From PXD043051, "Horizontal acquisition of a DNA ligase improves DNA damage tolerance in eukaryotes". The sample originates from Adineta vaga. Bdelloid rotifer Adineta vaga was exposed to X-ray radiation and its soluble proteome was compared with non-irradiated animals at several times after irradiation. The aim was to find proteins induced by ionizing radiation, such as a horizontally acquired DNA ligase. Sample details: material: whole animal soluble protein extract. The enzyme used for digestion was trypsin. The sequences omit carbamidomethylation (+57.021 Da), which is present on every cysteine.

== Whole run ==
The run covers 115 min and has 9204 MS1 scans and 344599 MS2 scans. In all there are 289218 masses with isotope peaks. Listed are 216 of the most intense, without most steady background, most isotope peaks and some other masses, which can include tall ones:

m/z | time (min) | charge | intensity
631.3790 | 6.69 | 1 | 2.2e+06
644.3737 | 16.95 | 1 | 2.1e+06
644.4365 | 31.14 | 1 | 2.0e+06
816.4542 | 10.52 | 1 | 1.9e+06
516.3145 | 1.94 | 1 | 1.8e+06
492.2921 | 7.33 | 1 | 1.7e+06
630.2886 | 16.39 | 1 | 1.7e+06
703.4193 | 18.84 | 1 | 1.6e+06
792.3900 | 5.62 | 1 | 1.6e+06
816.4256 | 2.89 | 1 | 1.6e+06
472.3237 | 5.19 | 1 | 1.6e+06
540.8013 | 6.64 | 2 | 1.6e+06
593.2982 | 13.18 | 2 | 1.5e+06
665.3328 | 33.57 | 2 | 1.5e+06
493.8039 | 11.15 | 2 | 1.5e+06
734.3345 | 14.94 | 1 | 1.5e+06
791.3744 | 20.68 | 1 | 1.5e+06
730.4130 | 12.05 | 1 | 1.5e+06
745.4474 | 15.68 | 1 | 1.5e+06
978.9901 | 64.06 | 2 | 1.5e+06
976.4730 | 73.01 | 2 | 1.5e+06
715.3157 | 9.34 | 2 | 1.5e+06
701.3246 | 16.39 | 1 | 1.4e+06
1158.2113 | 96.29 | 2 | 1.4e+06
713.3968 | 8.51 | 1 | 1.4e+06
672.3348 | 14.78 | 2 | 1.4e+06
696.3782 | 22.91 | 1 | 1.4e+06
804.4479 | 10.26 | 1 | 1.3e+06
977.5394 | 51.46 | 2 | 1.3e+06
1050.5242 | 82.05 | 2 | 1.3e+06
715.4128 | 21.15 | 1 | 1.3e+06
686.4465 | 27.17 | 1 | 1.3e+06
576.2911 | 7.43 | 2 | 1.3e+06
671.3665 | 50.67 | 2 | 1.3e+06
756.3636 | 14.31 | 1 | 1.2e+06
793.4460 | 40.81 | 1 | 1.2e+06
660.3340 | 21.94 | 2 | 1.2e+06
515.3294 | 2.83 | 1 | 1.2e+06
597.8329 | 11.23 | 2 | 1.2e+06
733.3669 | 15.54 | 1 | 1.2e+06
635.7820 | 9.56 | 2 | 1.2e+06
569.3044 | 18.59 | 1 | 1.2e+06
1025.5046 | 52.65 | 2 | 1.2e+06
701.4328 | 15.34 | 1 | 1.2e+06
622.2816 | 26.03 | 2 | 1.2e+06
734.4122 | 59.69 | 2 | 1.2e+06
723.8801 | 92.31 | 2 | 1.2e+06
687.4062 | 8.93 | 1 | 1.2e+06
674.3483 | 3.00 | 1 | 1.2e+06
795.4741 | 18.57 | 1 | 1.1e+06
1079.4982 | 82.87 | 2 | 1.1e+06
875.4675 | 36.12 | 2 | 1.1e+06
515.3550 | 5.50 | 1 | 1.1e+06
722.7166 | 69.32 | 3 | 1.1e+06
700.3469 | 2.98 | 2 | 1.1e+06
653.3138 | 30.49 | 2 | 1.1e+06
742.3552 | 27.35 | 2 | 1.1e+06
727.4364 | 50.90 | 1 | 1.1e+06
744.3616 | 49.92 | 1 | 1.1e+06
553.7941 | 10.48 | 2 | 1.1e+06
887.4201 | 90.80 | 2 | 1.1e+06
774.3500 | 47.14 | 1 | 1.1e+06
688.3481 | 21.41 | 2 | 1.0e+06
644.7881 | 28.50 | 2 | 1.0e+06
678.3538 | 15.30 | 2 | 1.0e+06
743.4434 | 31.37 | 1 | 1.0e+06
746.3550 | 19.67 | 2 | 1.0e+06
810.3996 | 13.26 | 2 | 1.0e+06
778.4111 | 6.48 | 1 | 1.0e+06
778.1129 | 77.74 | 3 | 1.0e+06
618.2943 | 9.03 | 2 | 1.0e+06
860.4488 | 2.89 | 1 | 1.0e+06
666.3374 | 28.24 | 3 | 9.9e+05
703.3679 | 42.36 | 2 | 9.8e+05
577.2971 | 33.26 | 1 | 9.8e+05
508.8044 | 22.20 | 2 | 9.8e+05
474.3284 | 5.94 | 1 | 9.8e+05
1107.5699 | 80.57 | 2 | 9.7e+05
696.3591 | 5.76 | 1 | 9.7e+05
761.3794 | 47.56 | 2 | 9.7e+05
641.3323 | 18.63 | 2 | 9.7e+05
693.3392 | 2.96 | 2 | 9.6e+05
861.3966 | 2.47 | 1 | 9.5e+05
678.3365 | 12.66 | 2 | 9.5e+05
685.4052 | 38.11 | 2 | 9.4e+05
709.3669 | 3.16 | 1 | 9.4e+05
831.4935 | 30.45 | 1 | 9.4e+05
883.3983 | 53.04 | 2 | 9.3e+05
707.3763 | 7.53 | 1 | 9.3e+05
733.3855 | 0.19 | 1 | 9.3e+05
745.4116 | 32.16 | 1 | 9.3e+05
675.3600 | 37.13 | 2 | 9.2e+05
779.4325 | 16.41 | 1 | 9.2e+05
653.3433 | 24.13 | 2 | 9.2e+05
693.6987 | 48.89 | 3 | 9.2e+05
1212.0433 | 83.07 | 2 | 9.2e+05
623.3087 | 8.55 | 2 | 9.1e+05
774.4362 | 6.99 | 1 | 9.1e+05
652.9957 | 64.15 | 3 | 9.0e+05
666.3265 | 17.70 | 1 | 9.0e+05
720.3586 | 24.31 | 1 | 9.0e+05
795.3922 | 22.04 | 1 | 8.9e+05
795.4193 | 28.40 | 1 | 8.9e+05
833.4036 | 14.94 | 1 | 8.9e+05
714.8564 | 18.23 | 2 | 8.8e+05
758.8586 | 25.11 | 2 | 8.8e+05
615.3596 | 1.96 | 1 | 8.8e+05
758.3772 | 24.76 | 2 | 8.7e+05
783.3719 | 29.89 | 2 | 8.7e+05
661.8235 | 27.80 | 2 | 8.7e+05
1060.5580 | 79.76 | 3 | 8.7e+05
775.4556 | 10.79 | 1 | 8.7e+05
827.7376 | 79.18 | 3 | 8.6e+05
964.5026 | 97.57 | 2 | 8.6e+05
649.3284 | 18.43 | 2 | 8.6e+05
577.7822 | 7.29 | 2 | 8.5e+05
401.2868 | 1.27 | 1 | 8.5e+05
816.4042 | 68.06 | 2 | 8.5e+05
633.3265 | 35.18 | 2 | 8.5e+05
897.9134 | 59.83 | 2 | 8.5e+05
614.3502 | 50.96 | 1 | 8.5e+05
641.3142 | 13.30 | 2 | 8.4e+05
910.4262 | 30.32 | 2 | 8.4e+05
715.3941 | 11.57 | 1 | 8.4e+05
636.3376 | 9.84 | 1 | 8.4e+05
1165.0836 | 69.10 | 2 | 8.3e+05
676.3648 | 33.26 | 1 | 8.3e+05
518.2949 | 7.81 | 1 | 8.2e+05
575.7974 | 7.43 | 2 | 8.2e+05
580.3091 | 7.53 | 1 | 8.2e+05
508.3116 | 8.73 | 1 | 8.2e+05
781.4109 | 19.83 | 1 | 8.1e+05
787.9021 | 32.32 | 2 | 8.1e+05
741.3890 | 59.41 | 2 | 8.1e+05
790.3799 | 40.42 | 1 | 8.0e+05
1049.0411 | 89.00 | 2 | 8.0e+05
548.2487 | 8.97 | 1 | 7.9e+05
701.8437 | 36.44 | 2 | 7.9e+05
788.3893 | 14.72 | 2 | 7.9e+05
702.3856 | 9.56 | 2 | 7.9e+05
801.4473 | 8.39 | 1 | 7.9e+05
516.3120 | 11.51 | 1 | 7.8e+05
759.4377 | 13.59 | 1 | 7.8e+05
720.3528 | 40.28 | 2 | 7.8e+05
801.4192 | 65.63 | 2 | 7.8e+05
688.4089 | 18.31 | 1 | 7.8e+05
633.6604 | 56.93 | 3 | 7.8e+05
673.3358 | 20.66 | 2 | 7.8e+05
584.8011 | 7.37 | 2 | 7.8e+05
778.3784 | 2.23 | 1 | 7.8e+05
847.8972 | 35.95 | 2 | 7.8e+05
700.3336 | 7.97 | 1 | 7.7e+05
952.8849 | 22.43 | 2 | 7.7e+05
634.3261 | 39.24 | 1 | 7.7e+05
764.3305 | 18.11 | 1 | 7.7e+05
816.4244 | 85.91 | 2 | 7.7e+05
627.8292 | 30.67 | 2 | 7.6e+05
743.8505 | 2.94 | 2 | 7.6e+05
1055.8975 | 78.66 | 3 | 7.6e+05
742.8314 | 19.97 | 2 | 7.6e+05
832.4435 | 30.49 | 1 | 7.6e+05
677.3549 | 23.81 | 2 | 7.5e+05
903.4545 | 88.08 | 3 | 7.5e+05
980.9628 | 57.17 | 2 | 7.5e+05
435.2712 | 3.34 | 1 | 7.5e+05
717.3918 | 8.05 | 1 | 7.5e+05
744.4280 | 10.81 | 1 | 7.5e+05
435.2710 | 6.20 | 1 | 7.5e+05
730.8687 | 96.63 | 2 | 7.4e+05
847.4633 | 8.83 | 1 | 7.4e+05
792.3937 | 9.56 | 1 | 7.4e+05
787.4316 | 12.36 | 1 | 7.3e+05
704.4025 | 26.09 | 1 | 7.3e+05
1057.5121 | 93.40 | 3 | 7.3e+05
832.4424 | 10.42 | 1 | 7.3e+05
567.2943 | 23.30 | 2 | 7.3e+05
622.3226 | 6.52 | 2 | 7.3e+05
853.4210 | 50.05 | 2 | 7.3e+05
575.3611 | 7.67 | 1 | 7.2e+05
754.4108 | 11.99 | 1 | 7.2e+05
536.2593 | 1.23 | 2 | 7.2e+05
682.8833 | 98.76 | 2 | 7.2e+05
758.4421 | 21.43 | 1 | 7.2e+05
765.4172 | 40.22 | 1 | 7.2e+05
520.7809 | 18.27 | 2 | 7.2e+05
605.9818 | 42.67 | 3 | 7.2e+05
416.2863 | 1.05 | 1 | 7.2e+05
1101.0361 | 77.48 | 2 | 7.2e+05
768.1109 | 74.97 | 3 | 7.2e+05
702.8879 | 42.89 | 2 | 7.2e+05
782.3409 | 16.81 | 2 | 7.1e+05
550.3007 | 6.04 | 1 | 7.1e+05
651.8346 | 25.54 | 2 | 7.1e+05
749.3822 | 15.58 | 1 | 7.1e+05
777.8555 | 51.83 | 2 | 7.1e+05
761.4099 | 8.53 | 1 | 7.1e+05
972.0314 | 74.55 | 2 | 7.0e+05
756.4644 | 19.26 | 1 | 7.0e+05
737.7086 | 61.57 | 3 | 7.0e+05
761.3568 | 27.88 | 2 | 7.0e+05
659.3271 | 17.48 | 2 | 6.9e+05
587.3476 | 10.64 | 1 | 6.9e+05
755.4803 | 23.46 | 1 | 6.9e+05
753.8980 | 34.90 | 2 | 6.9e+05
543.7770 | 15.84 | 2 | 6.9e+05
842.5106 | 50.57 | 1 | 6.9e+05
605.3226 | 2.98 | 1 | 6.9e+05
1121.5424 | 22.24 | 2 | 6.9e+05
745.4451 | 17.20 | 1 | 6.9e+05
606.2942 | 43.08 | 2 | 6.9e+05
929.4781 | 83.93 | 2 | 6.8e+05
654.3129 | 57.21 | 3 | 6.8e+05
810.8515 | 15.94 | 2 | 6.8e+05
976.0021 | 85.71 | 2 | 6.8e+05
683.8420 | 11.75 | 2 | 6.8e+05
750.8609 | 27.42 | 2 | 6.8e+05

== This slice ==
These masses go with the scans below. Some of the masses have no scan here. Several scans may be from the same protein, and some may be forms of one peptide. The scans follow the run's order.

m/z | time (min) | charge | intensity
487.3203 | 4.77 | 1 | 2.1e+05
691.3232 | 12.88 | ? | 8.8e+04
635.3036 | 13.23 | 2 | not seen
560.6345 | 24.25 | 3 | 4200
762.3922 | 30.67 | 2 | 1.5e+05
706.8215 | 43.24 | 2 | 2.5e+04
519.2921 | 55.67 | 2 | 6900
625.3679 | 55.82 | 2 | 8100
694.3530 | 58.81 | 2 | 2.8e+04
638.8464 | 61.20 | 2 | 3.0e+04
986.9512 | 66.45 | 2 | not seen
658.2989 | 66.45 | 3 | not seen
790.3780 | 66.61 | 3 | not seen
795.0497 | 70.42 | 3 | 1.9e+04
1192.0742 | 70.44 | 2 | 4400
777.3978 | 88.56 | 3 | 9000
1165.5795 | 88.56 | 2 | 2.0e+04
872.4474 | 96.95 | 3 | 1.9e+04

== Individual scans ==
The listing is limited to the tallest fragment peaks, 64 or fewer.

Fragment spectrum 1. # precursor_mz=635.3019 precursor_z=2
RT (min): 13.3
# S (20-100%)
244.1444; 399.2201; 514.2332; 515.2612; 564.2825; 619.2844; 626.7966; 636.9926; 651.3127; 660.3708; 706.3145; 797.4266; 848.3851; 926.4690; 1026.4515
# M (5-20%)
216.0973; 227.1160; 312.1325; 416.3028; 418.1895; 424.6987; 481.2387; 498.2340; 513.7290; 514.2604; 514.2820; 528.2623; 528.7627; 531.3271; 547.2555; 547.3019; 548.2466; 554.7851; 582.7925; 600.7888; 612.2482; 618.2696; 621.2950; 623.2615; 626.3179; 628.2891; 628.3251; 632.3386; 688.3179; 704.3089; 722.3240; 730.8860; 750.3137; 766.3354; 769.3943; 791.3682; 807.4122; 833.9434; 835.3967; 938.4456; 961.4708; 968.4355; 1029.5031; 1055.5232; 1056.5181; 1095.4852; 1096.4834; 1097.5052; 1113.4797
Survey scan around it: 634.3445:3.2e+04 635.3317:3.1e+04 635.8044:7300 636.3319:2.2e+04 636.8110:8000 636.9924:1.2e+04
Fragment assignments: y(4) at 564.28; y(5) +S at 651.31; y(6) +D at 766.34; y(8) +PY at 1026.45; y(8)^2+ at 513.73; b(2) +SR at 244.14; b(5) +PYD at 619.28; b(6) +S at 706.31; b(9) +PYE at 1095.49; b(9)^2+ at 548.25; y(4)-NH3 at 547.26; b(2)-NH3 at 227.12; b(6)-H2O at 688.32
Best candidate: SRPYDSPYER (0.98)
Source protein: RRM domain-containing protein (IZO911_LOCUS13678, A0A814BH99, Adineta steineri)

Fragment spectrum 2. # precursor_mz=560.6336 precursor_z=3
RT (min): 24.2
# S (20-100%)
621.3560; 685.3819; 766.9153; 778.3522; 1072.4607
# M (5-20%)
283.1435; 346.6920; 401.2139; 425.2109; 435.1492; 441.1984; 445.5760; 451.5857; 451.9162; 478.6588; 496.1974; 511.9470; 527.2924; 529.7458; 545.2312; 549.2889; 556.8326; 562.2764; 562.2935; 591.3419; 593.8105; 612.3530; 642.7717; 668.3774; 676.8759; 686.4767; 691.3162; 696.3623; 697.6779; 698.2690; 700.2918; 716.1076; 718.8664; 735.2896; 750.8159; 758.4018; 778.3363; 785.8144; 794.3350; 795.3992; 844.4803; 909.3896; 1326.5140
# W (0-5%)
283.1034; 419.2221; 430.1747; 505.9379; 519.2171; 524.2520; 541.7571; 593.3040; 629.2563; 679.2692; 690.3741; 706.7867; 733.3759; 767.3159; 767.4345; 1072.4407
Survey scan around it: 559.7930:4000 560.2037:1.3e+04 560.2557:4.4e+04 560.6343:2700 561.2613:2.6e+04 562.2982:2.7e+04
Fragment assignments: y(9)^2+ at 556.83; y(10)^2+ +E at 621.36; y(11)^2+ +Q at 685.38; y(12)^2+ +Y at 766.92; b(6)^2+ at 419.22; y(10)-H2O^2+ at 612.35; y(11)-NH3^2+ at 676.88; y(12)-NH3^2+ at 758.40; a(2) at 283.14; int. QELR at 527.29
Best candidate: FYQELRPTENVKR (0.90)
Source protein: EF-hand domain-containing protein (XAT740_LOCUS61572, A0A816H6Q8, Adineta ricciae)

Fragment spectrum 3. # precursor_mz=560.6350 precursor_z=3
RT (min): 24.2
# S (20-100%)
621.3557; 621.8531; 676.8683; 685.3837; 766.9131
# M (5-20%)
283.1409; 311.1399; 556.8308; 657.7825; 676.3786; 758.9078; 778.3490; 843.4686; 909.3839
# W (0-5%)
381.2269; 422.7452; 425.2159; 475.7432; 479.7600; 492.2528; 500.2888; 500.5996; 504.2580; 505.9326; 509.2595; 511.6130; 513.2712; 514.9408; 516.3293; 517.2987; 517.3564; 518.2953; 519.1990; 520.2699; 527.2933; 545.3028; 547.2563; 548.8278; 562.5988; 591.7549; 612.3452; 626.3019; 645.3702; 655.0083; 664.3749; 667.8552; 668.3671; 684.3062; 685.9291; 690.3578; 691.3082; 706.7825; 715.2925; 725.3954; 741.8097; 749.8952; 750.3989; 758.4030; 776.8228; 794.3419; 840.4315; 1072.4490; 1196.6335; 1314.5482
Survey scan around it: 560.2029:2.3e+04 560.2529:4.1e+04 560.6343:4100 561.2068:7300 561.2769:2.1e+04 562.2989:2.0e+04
The same precursor as scan 2 and at about the same time. Shared peaks include that scan's y(9)^2+, y(10)^2+, y(11)^2+ and y(12)^2+.
Fragment assignments: y(4) at 516.33; y(5) +E at 645.37; y(7) +PT at 843.47; y(8)^2+ +R at 500.29; y(9)^2+ +L at 556.83; y(10)^2+ +E at 621.36; y(11)^2+ +Q at 685.38; y(12)^2+ +Y at 766.91; y(12)^3+ at 511.61; b(2) +FY at 311.14; y(10)-H2O^2+ at 612.35; y(11)-H2O^2+ at 676.38; y(11)-NH3^2+ at 676.87; y(12)-NH3^2+ at 758.40; b(8)-H2O^2+ at 509.26; a(2) at 283.14; int. QELR at 527.29; y(10)^2+ 13C at 621.85; y(12)-NH3^2+ 13C at 758.91
Best candidate: FYQELRPTENVKR (0.99)
Source protein: EF-hand domain-containing protein (XAT740_LOCUS61572, A0A816H6Q8, Adineta ricciae)

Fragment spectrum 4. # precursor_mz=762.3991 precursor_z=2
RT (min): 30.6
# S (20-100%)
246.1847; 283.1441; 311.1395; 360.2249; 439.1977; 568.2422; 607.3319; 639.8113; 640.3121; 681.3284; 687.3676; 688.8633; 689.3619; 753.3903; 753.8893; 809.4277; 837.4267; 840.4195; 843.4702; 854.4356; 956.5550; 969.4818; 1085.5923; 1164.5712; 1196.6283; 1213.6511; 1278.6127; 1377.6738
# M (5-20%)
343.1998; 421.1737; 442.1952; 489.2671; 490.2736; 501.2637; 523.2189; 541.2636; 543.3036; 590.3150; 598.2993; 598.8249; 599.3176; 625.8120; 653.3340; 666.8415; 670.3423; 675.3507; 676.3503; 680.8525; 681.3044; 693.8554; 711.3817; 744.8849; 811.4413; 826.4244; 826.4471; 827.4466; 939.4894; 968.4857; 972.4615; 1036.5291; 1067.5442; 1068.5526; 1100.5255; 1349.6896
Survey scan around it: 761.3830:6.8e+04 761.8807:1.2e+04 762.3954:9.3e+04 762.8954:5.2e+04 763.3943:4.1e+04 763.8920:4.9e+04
Compared with scan 2, this peptide measures about 156.10 Da lighter. Moved by the same mass, divided by the ion's charge: that scan's y(10)^2+ to 543.30 (y(9)^2+ here), y(11)^2+ to 607.33 (y(10)^2+ here), y(12)^2+ to 688.86 (y(11)^2+ here).
Fragment assignments: y(2) +VK at 246.18; y(3) +N at 360.22; y(4) +E at 489.27; y(5) +T at 590.32; y(6) +P at 687.37; y(7) +R at 843.47; y(8) +L at 956.56; y(9) +E at 1085.59; y(9)^2+ at 543.30; y(10) +Q at 1213.65; y(10)^2+ at 607.33; y(11)^2+ +Y at 688.86; b(2) +FY at 311.14; b(3) +Q at 439.20; b(4) +E at 568.24; b(5) +L at 681.33; b(6) +R at 837.43; b(9) +PTE at 1164.57; b(10) +N at 1278.61; b(10)^2+ at 639.81; b(11) +V at 1377.67; y(3)-NH3 at 343.20; y(6)-NH3 at 670.34; y(7)-NH3 at 826.45; y(10)-NH3 at 1196.63; a(2) at 283.14; a(5) at 653.33; a(6) at 809.43; a(11) at 1349.69; prec-H2O^2+ at 753.39; prec-NH3^2+ at 753.89; int. YQE at 421.17; int. PTEN at 442.20; int. PTENV at 541.26; b(10)^2+ 13C at 640.31; y(11)^2+ 13C at 689.36
Best candidate: FYQELRPTENVK (0.99)
Source protein: EF-hand domain-containing protein (XAT740_LOCUS61572, A0A816H6Q8, Adineta ricciae)

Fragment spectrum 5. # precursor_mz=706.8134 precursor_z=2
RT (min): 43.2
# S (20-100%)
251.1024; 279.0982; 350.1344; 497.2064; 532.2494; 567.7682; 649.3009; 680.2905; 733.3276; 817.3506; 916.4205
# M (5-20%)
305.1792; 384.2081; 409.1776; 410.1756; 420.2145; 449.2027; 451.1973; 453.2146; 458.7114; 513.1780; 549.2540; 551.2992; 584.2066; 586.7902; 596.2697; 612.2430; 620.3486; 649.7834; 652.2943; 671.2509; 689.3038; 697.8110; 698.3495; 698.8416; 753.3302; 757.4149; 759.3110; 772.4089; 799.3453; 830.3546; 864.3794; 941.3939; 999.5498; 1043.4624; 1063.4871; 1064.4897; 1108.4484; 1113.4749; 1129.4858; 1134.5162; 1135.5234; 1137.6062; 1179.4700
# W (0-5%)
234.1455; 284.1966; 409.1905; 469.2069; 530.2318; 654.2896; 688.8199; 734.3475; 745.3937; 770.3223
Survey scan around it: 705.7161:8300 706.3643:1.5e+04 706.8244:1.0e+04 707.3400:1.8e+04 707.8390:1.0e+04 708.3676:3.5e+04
Fragment assignments: y(2) +SK at 234.15; y(3) +A at 305.18; y(4) +D at 420.21; y(5) +E at 549.25; y(6) +M at 680.29; y(7) +H at 817.35; y(7)^2+ at 409.18; y(8) +V at 916.42; y(8)^2+ at 458.71; y(9) +F at 1063.49; y(9)^2+ at 532.25; y(10) +A at 1134.52; y(10)^2+ at 567.77; y(11)^2+ +Y at 649.30; b(2) +DY at 279.10; b(3) +A at 350.13; b(4) +F at 497.21; b(5) +V at 596.27; b(6) +H at 733.33; b(7) +M at 864.38; b(9) +ED at 1108.45; b(10) +A at 1179.47; y(7)-H2O at 799.35; a(2) at 251.10; a(4) at 469.21; prec-H2O^2+ at 697.81; int. HMED at 513.18; y(9) 13C at 1064.49
Best candidate: DYAFVHMEDASK (0.99)
Source protein: RRM domain-containing protein (IZO911_LOCUS13678, A0A814BH99, Adineta steineri)

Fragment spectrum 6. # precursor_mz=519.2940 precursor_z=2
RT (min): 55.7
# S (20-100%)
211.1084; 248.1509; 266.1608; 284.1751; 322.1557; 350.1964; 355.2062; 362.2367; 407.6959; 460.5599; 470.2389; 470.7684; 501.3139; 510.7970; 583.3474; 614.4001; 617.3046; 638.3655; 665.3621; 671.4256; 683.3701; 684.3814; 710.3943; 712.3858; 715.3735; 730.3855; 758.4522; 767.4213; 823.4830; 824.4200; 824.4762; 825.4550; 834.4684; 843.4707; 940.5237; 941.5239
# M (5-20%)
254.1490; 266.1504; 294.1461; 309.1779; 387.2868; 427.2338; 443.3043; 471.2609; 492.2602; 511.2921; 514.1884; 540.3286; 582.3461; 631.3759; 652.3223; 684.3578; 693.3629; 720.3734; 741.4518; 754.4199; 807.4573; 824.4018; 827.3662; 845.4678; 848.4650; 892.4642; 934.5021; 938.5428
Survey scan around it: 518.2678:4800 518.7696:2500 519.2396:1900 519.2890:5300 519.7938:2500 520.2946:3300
Fragment assignments: y(2) +HK at 284.18; y(3) +A at 355.21; y(4) +D at 470.24; y(5) +F at 617.30; y(6) +L at 730.39; y(7) +L at 843.47; y(8) +P at 940.52; y(8)^2+ at 470.77; b(6) at 683.37; b(7) +A at 754.42; y(2)-H2O at 266.16; y(6)-H2O at 712.39; y(7)-H2O at 825.46; b(6)-H2O at 665.36; y(8) 13C at 941.52
Best candidate: PPLLFDAHK (0.99)
Source protein: ATP-dependent (S)-NAD(P)H-hydrate dehydratase (XAT740_LOCUS41219, A0A815V3Q3, Adineta ricciae)

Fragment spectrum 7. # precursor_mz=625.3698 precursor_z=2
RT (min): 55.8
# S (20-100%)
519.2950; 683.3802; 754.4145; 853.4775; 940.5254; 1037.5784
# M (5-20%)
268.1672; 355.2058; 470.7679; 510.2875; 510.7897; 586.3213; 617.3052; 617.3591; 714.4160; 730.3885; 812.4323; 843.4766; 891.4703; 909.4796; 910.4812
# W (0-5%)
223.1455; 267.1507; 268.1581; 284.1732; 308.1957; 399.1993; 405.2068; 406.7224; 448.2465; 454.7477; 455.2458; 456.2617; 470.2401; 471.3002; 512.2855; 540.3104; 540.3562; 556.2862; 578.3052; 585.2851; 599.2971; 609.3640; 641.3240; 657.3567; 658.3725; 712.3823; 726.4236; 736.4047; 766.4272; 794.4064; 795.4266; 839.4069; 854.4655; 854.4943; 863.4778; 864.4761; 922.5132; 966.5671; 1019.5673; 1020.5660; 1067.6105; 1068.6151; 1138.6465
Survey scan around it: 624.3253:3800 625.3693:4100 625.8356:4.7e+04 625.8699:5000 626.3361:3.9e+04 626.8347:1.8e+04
Relative to scan 6, this peptide measures about 212.15 Da heavier. The peaks in common include scan 6's y(2), y(3), y(4), y(5), y(6), y(7), y(8) and y(8)^2+. Shifted by that mass: scan 6's b(7) to 966.57 (b(9) here).
Fragment assignments: y(2) +HK at 284.17; y(3) +A at 355.21; y(4) +D at 470.24; y(5) +F at 617.31; y(6) +L at 730.39; y(7) +L at 843.48; y(8) +P at 940.53; y(8)^2+ at 470.77; y(9) +P at 1037.58; y(9)^2+ at 519.30; b(9) at 966.57; y(5)-H2O at 599.30; y(6)-H2O at 712.38; y(8)-H2O at 922.51; y(9)-H2O at 1019.57; y(9)-NH3 at 1020.57; y(9)-H2O^2+ at 510.29; int. IPP at 308.20; int. PLLF at 471.30; int. PLLFD at 586.32; int. PPLLFD at 683.38
Best candidate: VIPPLLFDAHK (0.99)
Source protein: ATP-dependent (S)-NAD(P)H-hydrate dehydratase (XAT740_LOCUS41219, A0A815V3Q3, Adineta ricciae)

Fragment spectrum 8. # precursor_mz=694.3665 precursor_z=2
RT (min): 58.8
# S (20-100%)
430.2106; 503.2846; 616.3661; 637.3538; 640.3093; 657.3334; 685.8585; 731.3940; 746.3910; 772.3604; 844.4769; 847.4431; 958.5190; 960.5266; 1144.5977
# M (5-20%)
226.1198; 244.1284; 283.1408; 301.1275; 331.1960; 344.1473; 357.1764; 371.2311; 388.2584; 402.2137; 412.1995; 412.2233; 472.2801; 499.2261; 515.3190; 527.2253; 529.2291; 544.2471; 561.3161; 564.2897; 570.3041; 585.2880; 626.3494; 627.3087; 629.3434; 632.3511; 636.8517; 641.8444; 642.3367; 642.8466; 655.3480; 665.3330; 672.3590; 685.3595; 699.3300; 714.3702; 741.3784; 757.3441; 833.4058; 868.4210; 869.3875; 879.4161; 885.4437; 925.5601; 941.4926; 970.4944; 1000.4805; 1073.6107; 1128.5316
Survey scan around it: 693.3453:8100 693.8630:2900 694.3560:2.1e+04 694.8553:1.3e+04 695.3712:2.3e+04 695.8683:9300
Fragment assignments: no assignments
Best candidate: none found

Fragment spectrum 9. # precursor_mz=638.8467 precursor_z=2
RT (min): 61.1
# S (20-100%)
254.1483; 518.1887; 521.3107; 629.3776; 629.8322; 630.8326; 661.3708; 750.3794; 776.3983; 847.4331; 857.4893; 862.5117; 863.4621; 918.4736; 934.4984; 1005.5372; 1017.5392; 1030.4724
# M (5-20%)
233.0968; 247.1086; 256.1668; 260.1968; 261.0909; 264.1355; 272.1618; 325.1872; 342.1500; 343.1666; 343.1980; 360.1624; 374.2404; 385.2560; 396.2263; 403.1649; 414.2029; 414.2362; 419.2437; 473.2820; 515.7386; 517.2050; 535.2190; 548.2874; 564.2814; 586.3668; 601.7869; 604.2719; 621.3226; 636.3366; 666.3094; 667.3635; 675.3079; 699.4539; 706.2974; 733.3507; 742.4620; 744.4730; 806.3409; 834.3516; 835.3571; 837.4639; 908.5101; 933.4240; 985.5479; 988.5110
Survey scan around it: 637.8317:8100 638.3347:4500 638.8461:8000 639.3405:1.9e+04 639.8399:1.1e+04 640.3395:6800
Fragment assignments: y(2) +LK at 260.20; y(3) +N at 374.24; y(4) +F at 521.31; y(5) +D at 636.34; y(6) +N at 750.38; y(7) +L at 863.46; y(8) +A at 934.50; y(9) +A at 1005.54; b(3) +ASI at 272.16; b(4) +A at 343.20; b(5) +A at 414.24; y(6)-NH3 at 733.35; y(9)-NH3 at 988.51; b(3)-H2O at 254.15; b(4)-H2O at 325.19; b(5)-H2O at 396.23; int. IAA at 256.17
Best candidate: ASIAALNDFNLK (0.50); ASIAALNDFNIK (0.50)
These differ only by I and L, which have the same mass.
Source protein: RRM domain-containing protein (IZO911_LOCUS13678, A0A814BH99, Adineta steineri)

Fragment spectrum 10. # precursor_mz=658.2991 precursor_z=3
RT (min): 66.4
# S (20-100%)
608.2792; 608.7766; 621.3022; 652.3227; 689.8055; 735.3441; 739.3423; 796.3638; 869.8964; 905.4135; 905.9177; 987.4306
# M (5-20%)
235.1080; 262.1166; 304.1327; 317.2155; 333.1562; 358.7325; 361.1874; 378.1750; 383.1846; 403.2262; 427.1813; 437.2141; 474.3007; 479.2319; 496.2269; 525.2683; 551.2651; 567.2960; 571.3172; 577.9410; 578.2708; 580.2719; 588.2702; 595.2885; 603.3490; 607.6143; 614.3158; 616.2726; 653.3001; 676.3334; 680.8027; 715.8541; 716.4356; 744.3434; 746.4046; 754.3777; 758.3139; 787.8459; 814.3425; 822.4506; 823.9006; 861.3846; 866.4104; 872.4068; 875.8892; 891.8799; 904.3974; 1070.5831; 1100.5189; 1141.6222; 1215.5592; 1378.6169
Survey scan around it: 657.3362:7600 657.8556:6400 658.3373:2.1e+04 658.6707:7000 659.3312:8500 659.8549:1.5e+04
Fragment assignments: y(3) +IDR at 403.23; y(5) +SM at 621.30; y(6) +N at 735.34; y(7) +H at 872.41; y(8) +D at 987.43; y(9) +L at 1100.52; y(10) +D at 1215.56; y(10)^2+ at 608.28; y(11) +Y at 1378.62; y(11)^2+ at 689.81; y(12)^2+ +V at 739.34; y(13)^2+ +N at 796.36; y(14)^2+ +F at 869.90; y(14)^3+ at 580.27; y(15)^2+ +A at 905.41; b(2) +YA at 235.11; b(4) +FN at 496.23; b(5) +V at 595.29; y(11)-H2O^2+ at 680.80; y(13)-NH3^2+ at 787.85; y(14)-NH3^2+ at 861.38; b(5)-NH3 at 578.27; a(5) at 567.30; int. FN at 262.12; int. AFN at 333.16; int. FNV at 361.19; y(10)^2+ 13C at 608.78; y(15)^2+ 13C at 905.92
Best candidate: YAFNVYDLDHNSMIDR (0.99)
Source protein: EF-hand domain-containing protein (XAT740_LOCUS61572, A0A816H6Q8, Adineta ricciae)

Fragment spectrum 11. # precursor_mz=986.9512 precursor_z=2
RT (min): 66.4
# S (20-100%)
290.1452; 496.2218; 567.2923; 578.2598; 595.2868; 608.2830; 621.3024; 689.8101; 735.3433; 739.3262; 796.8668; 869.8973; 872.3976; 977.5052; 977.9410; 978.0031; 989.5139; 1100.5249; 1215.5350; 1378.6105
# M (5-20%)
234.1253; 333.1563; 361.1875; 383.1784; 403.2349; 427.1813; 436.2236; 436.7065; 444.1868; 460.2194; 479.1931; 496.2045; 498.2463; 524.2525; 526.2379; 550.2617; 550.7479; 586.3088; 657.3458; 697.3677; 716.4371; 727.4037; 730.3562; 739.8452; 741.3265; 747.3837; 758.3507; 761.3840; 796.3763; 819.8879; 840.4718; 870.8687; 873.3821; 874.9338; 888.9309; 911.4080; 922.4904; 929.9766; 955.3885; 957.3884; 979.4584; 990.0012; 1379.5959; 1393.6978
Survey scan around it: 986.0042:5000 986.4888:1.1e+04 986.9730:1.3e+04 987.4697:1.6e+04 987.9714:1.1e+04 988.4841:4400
Same neutral mass as scan 10, in a different charge state and at about the same time. Shared peaks include scan 10's y(9), y(10), y(10)^2+, y(11), y(11)^2+, y(12)^2+, y(13)^2+ and y(14)^2+.
Fragment assignments: y(2) +DR at 290.15; y(3) +I at 403.23; y(5) +SM at 621.30; y(6) +N at 735.34; y(7) +H at 872.40; y(9) +LD at 1100.52; y(10) +D at 1215.54; y(10)^2+ at 608.28; y(11) +Y at 1378.61; y(11)^2+ at 689.81; y(12)^2+ +V at 739.33; y(13)^2+ +N at 796.38; y(14)^2+ +F at 869.90; b(4) at 496.22; b(5) +V at 595.29; b(6) +Y at 758.35; b(7) +D at 873.38; b(4)-NH3 at 479.19; b(5)-NH3 at 578.26; b(6)-NH3 at 741.33; a(5) at 567.29; a(6) at 730.36; prec-H2O^2+ at 977.94; int. AFN at 333.16; int. FNV at 361.19; int. FNVY at 524.25
Best candidate: YAFNVYDLDHNSMIDR (0.99)
Source protein: EF-hand domain-containing protein (XAT740_LOCUS61572, A0A816H6Q8, Adineta ricciae)

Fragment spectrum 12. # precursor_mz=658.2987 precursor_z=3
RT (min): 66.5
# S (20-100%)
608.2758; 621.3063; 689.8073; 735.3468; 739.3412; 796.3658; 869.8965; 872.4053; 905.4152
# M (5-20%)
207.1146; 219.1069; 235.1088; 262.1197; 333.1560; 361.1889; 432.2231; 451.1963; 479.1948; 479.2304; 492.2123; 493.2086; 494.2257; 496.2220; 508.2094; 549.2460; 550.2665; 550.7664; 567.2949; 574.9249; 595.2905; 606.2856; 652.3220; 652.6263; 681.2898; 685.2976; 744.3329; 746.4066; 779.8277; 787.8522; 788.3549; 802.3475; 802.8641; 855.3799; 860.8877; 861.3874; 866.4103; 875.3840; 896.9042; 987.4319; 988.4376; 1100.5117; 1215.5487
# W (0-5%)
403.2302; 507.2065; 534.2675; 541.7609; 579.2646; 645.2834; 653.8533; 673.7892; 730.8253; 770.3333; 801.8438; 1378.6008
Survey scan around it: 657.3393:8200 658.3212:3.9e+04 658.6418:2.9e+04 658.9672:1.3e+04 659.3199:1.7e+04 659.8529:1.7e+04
Same precursor as scan 10 and at about the same time. The peaks in common include scan 10's y(10), y(10)^2+, y(11), y(11)^2+, y(12)^2+, y(13)^2+, y(14)^2+ and y(15)^2+.
Fragment assignments: y(3) +IDR at 403.23; y(4) +M at 534.27; y(5) +S at 621.31; y(6) +N at 735.35; y(7) +H at 872.41; y(8) +D at 987.43; y(8)^2+ at 494.23; y(9) +L at 1100.51; y(9)^2+ at 550.77; y(10) +D at 1215.55; y(10)^2+ at 608.28; y(11) +Y at 1378.60; y(11)^2+ at 689.81; y(12)^2+ +V at 739.34; y(13)^2+ +N at 796.37; y(14)^2+ +F at 869.90; y(15)^2+ +A at 905.42; b(2) +YA at 235.11; b(4) +FN at 496.22; b(5) +V at 595.29; y(9)-H2O^2+ at 541.76; y(11)-NH3^2+ at 681.29; y(12)-NH3^2+ at 730.83; y(13)-NH3^2+ at 787.85; y(14)-H2O^2+ at 860.89; y(14)-NH3^2+ at 861.39; y(15)-NH3^2+ at 896.90; b(4)-NH3 at 479.19; b(7)-H2O at 855.38; a(2) at 207.11; a(5) at 567.29; prec-NH3^3+ at 652.63; int. FN at 262.12; int. AFN at 333.16; int. FNV at 361.19; int. AFNV at 432.22; int. NVYD at 492.21; int. YDLD at 507.21; y(13)-NH3^2+ 13C at 788.35; y(8) 13C at 988.44
Best candidate: YAFNVYDLDHNSMIDR (0.99)
Source protein: EF-hand domain-containing protein (XAT740_LOCUS61572, A0A816H6Q8, Adineta ricciae)

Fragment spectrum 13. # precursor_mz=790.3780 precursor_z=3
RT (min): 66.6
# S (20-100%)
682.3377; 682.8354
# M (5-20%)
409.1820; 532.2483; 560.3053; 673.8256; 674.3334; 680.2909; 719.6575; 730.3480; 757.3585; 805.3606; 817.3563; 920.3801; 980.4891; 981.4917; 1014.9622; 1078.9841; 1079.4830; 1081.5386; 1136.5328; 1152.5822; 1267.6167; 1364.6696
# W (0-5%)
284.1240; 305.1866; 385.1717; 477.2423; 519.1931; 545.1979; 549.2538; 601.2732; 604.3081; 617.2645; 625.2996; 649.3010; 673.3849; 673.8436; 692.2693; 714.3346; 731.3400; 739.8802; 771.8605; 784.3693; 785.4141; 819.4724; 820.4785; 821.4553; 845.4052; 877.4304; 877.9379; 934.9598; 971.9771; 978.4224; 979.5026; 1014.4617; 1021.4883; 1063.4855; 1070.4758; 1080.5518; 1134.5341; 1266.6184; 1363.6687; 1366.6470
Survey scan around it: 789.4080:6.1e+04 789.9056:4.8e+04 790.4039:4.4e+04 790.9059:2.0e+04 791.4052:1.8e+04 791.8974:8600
Relative to scan 5, the neutral mass is about 956.50 Da heavier. Shared peaks include scan 5's y(5), y(6), y(7), y(7)^2+, y(9), y(9)^2+, y(10) and y(11)^2+.
Fragment assignments: y(3) +ASK at 305.19; y(5) +ED at 549.25; y(6) +M at 680.29; y(7) +H at 817.36; y(7)^2+ at 409.18; y(9) +FV at 1063.49; y(9)^2+ at 532.25; y(10) +A at 1134.53; y(11)^2+ +Y at 649.30; y(17)^2+ at 1014.46; y(18)^2+ +E at 1078.98; y(18)^3+ at 719.66; y(19)^3+ +L at 757.36; b(5) at 617.26; b(6) +I at 730.35; b(14)^2+ at 845.41; y(18)-NH3^2+ at 1070.48; prec-H2O^3+ at 784.37; y(18)^2+ 13C at 1079.48
Best candidate: VLECDIVKDYAFVHMEDASK (0.99)
Source protein: RRM domain-containing protein (IZO911_LOCUS13678, A0A814BH99, Adineta steineri)

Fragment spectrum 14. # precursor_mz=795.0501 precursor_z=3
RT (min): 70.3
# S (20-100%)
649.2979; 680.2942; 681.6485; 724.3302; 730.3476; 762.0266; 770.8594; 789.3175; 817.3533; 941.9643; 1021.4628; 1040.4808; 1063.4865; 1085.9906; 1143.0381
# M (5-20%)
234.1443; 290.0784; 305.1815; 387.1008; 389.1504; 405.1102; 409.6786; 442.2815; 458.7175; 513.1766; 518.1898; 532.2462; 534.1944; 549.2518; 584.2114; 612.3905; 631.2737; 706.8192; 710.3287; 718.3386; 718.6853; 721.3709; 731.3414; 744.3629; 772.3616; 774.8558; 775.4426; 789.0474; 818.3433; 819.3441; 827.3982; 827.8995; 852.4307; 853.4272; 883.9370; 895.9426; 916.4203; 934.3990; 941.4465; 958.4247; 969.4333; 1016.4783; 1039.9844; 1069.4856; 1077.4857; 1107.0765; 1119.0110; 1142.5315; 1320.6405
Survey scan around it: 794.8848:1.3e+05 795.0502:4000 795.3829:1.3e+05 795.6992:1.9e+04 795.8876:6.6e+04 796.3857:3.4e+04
Relative to scan 5, the neutral mass is about 970.52 Da heavier. Recurring here: scan 5's y(5), y(6), y(7), y(8), y(8)^2+, y(9), y(9)^2+ and y(11)^2+. Moved by the same mass: that scan's b(3) to 1320.64 (b(11) here).
Fragment assignments: y(2) +SK at 234.14; y(3) +A at 305.18; y(5) +ED at 549.25; y(6) +M at 680.29; y(7) +H at 817.35; y(8) +V at 916.42; y(8)^2+ at 458.72; y(9) +F at 1063.49; y(9)^2+ at 532.25; y(11)^2+ +YA at 649.30; y(12)^2+ +D at 706.82; y(13)^2+ +K at 770.86; y(14)^2+ +I at 827.40; y(15)^2+ +I at 883.94; y(16)^2+ +D at 941.45; y(17)^2+ +C at 1021.46; y(18)^2+ +E at 1085.99; y(18)^3+ at 724.33; y(19)^2+ +L at 1142.53; y(19)^3+ at 762.03; b(6) at 730.35; b(11) at 1320.64; b(14)^2+ +FVH at 852.43; b(17)^2+ +MED at 1039.98; b(19)^2+ +AS at 1119.01; y(18)-NH3^2+ at 1077.49; prec-H2O^3+ at 789.05; int. EC at 290.08; int. CDI at 389.15; int. ECD at 405.11; int. HMED at 513.18; int. LECD at 518.19; y(14)^2+ 13C at 827.90
Best candidate: VLECDIIKDYAFVHMEDASK (0.99)
Source protein: a variant or close relative of RRM domain-containing protein (IZO911_LOCUS13678, A0A814BH99, Adineta steineri)

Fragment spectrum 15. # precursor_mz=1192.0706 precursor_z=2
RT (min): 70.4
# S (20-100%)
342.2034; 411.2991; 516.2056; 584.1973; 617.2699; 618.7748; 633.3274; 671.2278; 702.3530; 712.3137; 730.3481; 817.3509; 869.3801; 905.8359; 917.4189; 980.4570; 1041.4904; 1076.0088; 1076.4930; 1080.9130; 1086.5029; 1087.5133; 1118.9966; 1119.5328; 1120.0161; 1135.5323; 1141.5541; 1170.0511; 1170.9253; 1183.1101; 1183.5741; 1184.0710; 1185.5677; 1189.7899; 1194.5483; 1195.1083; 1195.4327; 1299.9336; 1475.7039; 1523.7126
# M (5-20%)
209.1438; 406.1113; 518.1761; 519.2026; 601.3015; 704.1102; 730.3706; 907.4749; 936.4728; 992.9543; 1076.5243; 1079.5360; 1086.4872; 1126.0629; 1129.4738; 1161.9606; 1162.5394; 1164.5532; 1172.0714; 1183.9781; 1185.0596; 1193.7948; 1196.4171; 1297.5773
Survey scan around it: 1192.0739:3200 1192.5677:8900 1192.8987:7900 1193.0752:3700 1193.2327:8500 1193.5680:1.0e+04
Same neutral mass as scan 14, in a different charge state and at about the same time. Recurring here: scan 14's b(6), b(19)^2+ and y(7).
Fragment assignments: y(7) at 817.35; y(11) at 1297.58; b(3) +VLE at 342.20; b(5) +CD at 617.27; b(6) +I at 730.35; b(19)^2+ at 1119.00; y(13)-NH3 at 1523.71; a(6) at 702.35; prec-NH3^2+ at 1183.57
Best candidate: VLECDIIKDYAFVHMEDASK (0.90)
Source protein: a variant or close relative of RRM domain-containing protein (IZO911_LOCUS13678, A0A814BH99, Adineta steineri)

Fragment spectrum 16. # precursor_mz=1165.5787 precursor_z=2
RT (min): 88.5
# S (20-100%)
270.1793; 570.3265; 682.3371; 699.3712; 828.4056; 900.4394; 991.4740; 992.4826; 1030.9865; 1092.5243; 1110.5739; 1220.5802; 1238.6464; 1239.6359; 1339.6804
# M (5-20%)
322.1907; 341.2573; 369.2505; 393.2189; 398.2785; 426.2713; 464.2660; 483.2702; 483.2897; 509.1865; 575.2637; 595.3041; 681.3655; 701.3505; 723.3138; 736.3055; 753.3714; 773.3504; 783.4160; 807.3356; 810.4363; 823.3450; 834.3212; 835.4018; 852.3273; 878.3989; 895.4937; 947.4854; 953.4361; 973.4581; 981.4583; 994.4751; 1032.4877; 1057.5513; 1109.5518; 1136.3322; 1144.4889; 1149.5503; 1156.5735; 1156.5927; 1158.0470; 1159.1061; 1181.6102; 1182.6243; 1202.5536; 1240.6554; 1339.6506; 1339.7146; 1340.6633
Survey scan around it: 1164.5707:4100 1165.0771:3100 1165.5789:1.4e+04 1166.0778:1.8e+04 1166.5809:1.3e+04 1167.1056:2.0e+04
Fragment assignments: y(2) +FR at 322.19; y(3) +A at 393.22; y(4) +A at 464.27; y(5) +M at 595.30; y(6) +S at 682.34; y(7) +A at 753.37; y(8) +F at 900.44; y(10) +PI at 1110.57; y(11) +A at 1181.61; y(12) +G at 1238.65; y(13) +T at 1339.68; y(19)^2+ at 981.46; y(20)^2+ +V at 1030.99; b(3) +IGV at 270.18; b(4) +V at 369.25; b(5) +G at 426.27; b(6) +G at 483.29; b(7) +S at 570.33; b(8) +E at 699.37; b(9) +E at 828.41; b(10) +Y at 991.47; b(11) +T at 1092.52; b(12) +G at 1149.55; b(13) +A at 1220.58; b(8)-H2O at 681.37; b(10)-H2O at 973.46; b(13)-H2O at 1202.55; a(4) at 341.26; a(5) at 398.28; prec-H2O^2+ at 1156.57; int. SEEY at 509.19
Best candidate: IGVVGGSEEYTGAPIFASMAAFR (0.99)
Source protein: ATP-dependent (S)-NAD(P)H-hydrate dehydratase (XAT740_LOCUS41219, A0A815V3Q3, Adineta ricciae)

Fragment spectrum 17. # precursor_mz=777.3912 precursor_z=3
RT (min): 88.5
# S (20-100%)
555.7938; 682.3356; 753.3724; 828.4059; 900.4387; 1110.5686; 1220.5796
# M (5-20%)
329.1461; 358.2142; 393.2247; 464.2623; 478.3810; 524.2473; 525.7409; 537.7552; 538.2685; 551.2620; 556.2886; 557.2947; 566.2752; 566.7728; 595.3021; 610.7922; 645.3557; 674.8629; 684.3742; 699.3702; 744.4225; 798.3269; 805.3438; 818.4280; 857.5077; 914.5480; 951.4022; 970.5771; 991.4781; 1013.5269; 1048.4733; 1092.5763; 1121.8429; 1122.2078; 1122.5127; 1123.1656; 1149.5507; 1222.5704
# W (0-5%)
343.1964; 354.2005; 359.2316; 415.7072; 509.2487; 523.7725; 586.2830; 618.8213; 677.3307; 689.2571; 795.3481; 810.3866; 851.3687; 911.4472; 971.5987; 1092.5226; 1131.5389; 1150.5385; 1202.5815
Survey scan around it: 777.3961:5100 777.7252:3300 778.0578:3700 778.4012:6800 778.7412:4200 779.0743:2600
The same neutral mass as scan 16, at another charge and at about the same time. Recurring here: that scan's b(13), y(3), y(4), y(5), y(6), y(7), y(8) and y(10).
Fragment assignments: y(3) +AFR at 393.22; y(4) +A at 464.26; y(5) +M at 595.30; y(6) +S at 682.34; y(7) +A at 753.37; y(8) +F at 900.44; y(9) +I at 1013.53; y(10) +P at 1110.57; y(10)^2+ at 555.79; b(8) at 699.37; b(9) +E at 828.41; b(10) +Y at 991.48; b(11) +T at 1092.52; b(12) +G at 1149.55; b(13) +A at 1220.58; y(10)-H2O at 1092.58; b(12)-H2O at 1131.54; b(13)-H2O at 1202.58; int. PIF at 358.21
Best candidate: IGVVGGSEEYTGAPIFASMAAFR (0.99)
Source protein: ATP-dependent (S)-NAD(P)H-hydrate dehydratase (XAT740_LOCUS41219, A0A815V3Q3, Adineta ricciae)

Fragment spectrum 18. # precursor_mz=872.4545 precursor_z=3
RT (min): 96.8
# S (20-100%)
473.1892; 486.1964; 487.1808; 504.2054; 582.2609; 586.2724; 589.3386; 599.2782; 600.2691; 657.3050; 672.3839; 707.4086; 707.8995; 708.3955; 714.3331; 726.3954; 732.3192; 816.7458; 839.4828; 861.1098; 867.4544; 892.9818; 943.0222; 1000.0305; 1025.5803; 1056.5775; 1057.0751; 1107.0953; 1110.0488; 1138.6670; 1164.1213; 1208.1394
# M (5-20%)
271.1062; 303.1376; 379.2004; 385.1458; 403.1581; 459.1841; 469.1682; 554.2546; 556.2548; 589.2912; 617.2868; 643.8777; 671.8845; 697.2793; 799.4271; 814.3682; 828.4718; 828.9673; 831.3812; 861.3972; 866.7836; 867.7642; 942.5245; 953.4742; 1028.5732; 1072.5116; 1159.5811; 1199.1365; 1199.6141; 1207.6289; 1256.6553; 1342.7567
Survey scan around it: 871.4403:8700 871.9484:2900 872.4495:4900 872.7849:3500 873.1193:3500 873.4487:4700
Fragment assignments: y(16)^2+ at 892.98; y(17)^2+ +V at 942.52; y(18)^2+ +D at 1000.03; y(19)^2+ +I at 1056.58; y(20)^2+ +T at 1107.10; y(21)^2+ +N at 1164.12; y(22)^2+ +S at 1207.63; b(4) at 403.16; b(5) +T at 504.21; b(6) +I at 617.29; b(7) +D at 732.32; b(8) +V at 831.38; y(22)-NH3^2+ at 1199.14; b(3)-H2O at 271.11; b(4)-H2O at 385.15; b(5)-H2O at 486.20; b(5)-NH3 at 487.18; b(6)-H2O at 599.28; b(6)-NH3 at 600.27; b(8)-NH3 at 814.37; prec-NH3^3+ at 866.78; y(17)^2+ 13C at 943.02; y(19)^2+ 13C at 1057.08; y(22)^2+ 13C at 1208.14
Best candidate: NSSNTIDVDELAGFLSVLHPIMSR (0.90)
Source protein: EF-hand domain-containing protein (QVE165_LOCUS23967, A0A814TXV0, Adineta steineri)

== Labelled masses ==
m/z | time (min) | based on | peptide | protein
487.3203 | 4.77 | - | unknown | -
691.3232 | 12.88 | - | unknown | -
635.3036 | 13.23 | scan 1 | SRPYDSPYER | RRM domain-containing protein (A0A814BH99)
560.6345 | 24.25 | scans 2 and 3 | FYQELRPTENVKR | EF-hand domain-containing protein (A0A816H6Q8)
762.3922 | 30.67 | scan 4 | FYQELRPTENVK | EF-hand domain-containing protein (A0A816H6Q8)
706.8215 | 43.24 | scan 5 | DYAFVHMEDASK | RRM domain-containing protein (A0A814BH99)
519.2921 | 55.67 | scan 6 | PPLLFDAHK | ATP-dependent (S)-NAD(P)H-hydrate dehydratase (A0A815V3Q3)
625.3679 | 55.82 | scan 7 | VIPPLLFDAHK | ATP-dependent (S)-NAD(P)H-hydrate dehydratase (A0A815V3Q3)
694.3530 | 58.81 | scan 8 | unknown | -
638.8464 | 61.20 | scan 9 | ASIAALNDFNLK (I or L uncertain) | RRM domain-containing protein (A0A814BH99)
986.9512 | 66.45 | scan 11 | YAFNVYDLDHNSMIDR | EF-hand domain-containing protein (A0A816H6Q8)
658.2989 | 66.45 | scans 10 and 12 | YAFNVYDLDHNSMIDR | EF-hand domain-containing protein (A0A816H6Q8)
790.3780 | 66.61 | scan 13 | VLECDIVKDYAFVHMEDASK | RRM domain-containing protein (A0A814BH99)
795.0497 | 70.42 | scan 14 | VLECDIIKDYAFVHMEDASK | a variant or close relative of RRM domain-containing protein (A0A814BH99)
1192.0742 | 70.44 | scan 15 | VLECDIIKDYAFVHMEDASK | a variant or close relative of RRM domain-containing protein (A0A814BH99)
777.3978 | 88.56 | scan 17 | IGVVGGSEEYTGAPIFASMAAFR | ATP-dependent (S)-NAD(P)H-hydrate dehydratase (A0A815V3Q3)
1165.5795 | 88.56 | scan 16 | IGVVGGSEEYTGAPIFASMAAFR | ATP-dependent (S)-NAD(P)H-hydrate dehydratase (A0A815V3Q3)
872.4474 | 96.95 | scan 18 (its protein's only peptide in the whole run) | NSSNTIDVDELAGFLSVLHPIMSR | EF-hand domain-containing protein (A0A814TXV0) (rests on one peptide)

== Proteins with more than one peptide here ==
- Scans 1, 5, 9, 13, 14 and 15: 5 peptides of RRM domain-containing protein (IZO911_LOCUS13678, A0A814BH99, Adineta steineri) or of its close relatives.
- Scans 2, 3, 4, 10, 11 and 12: 3 peptides of EF-hand domain-containing protein (XAT740_LOCUS61572, A0A816H6Q8, Adineta ricciae). These scans cover residues 56-68 and 108-123 of its 193 residues.
- Scans 6, 7, 16 and 17: 3 peptides of ATP-dependent (S)-NAD(P)H-hydrate dehydratase (XAT740_LOCUS41219, A0A815V3Q3, Adineta ricciae). These scans cover residues 539-549 and 555-577 of its 852 residues.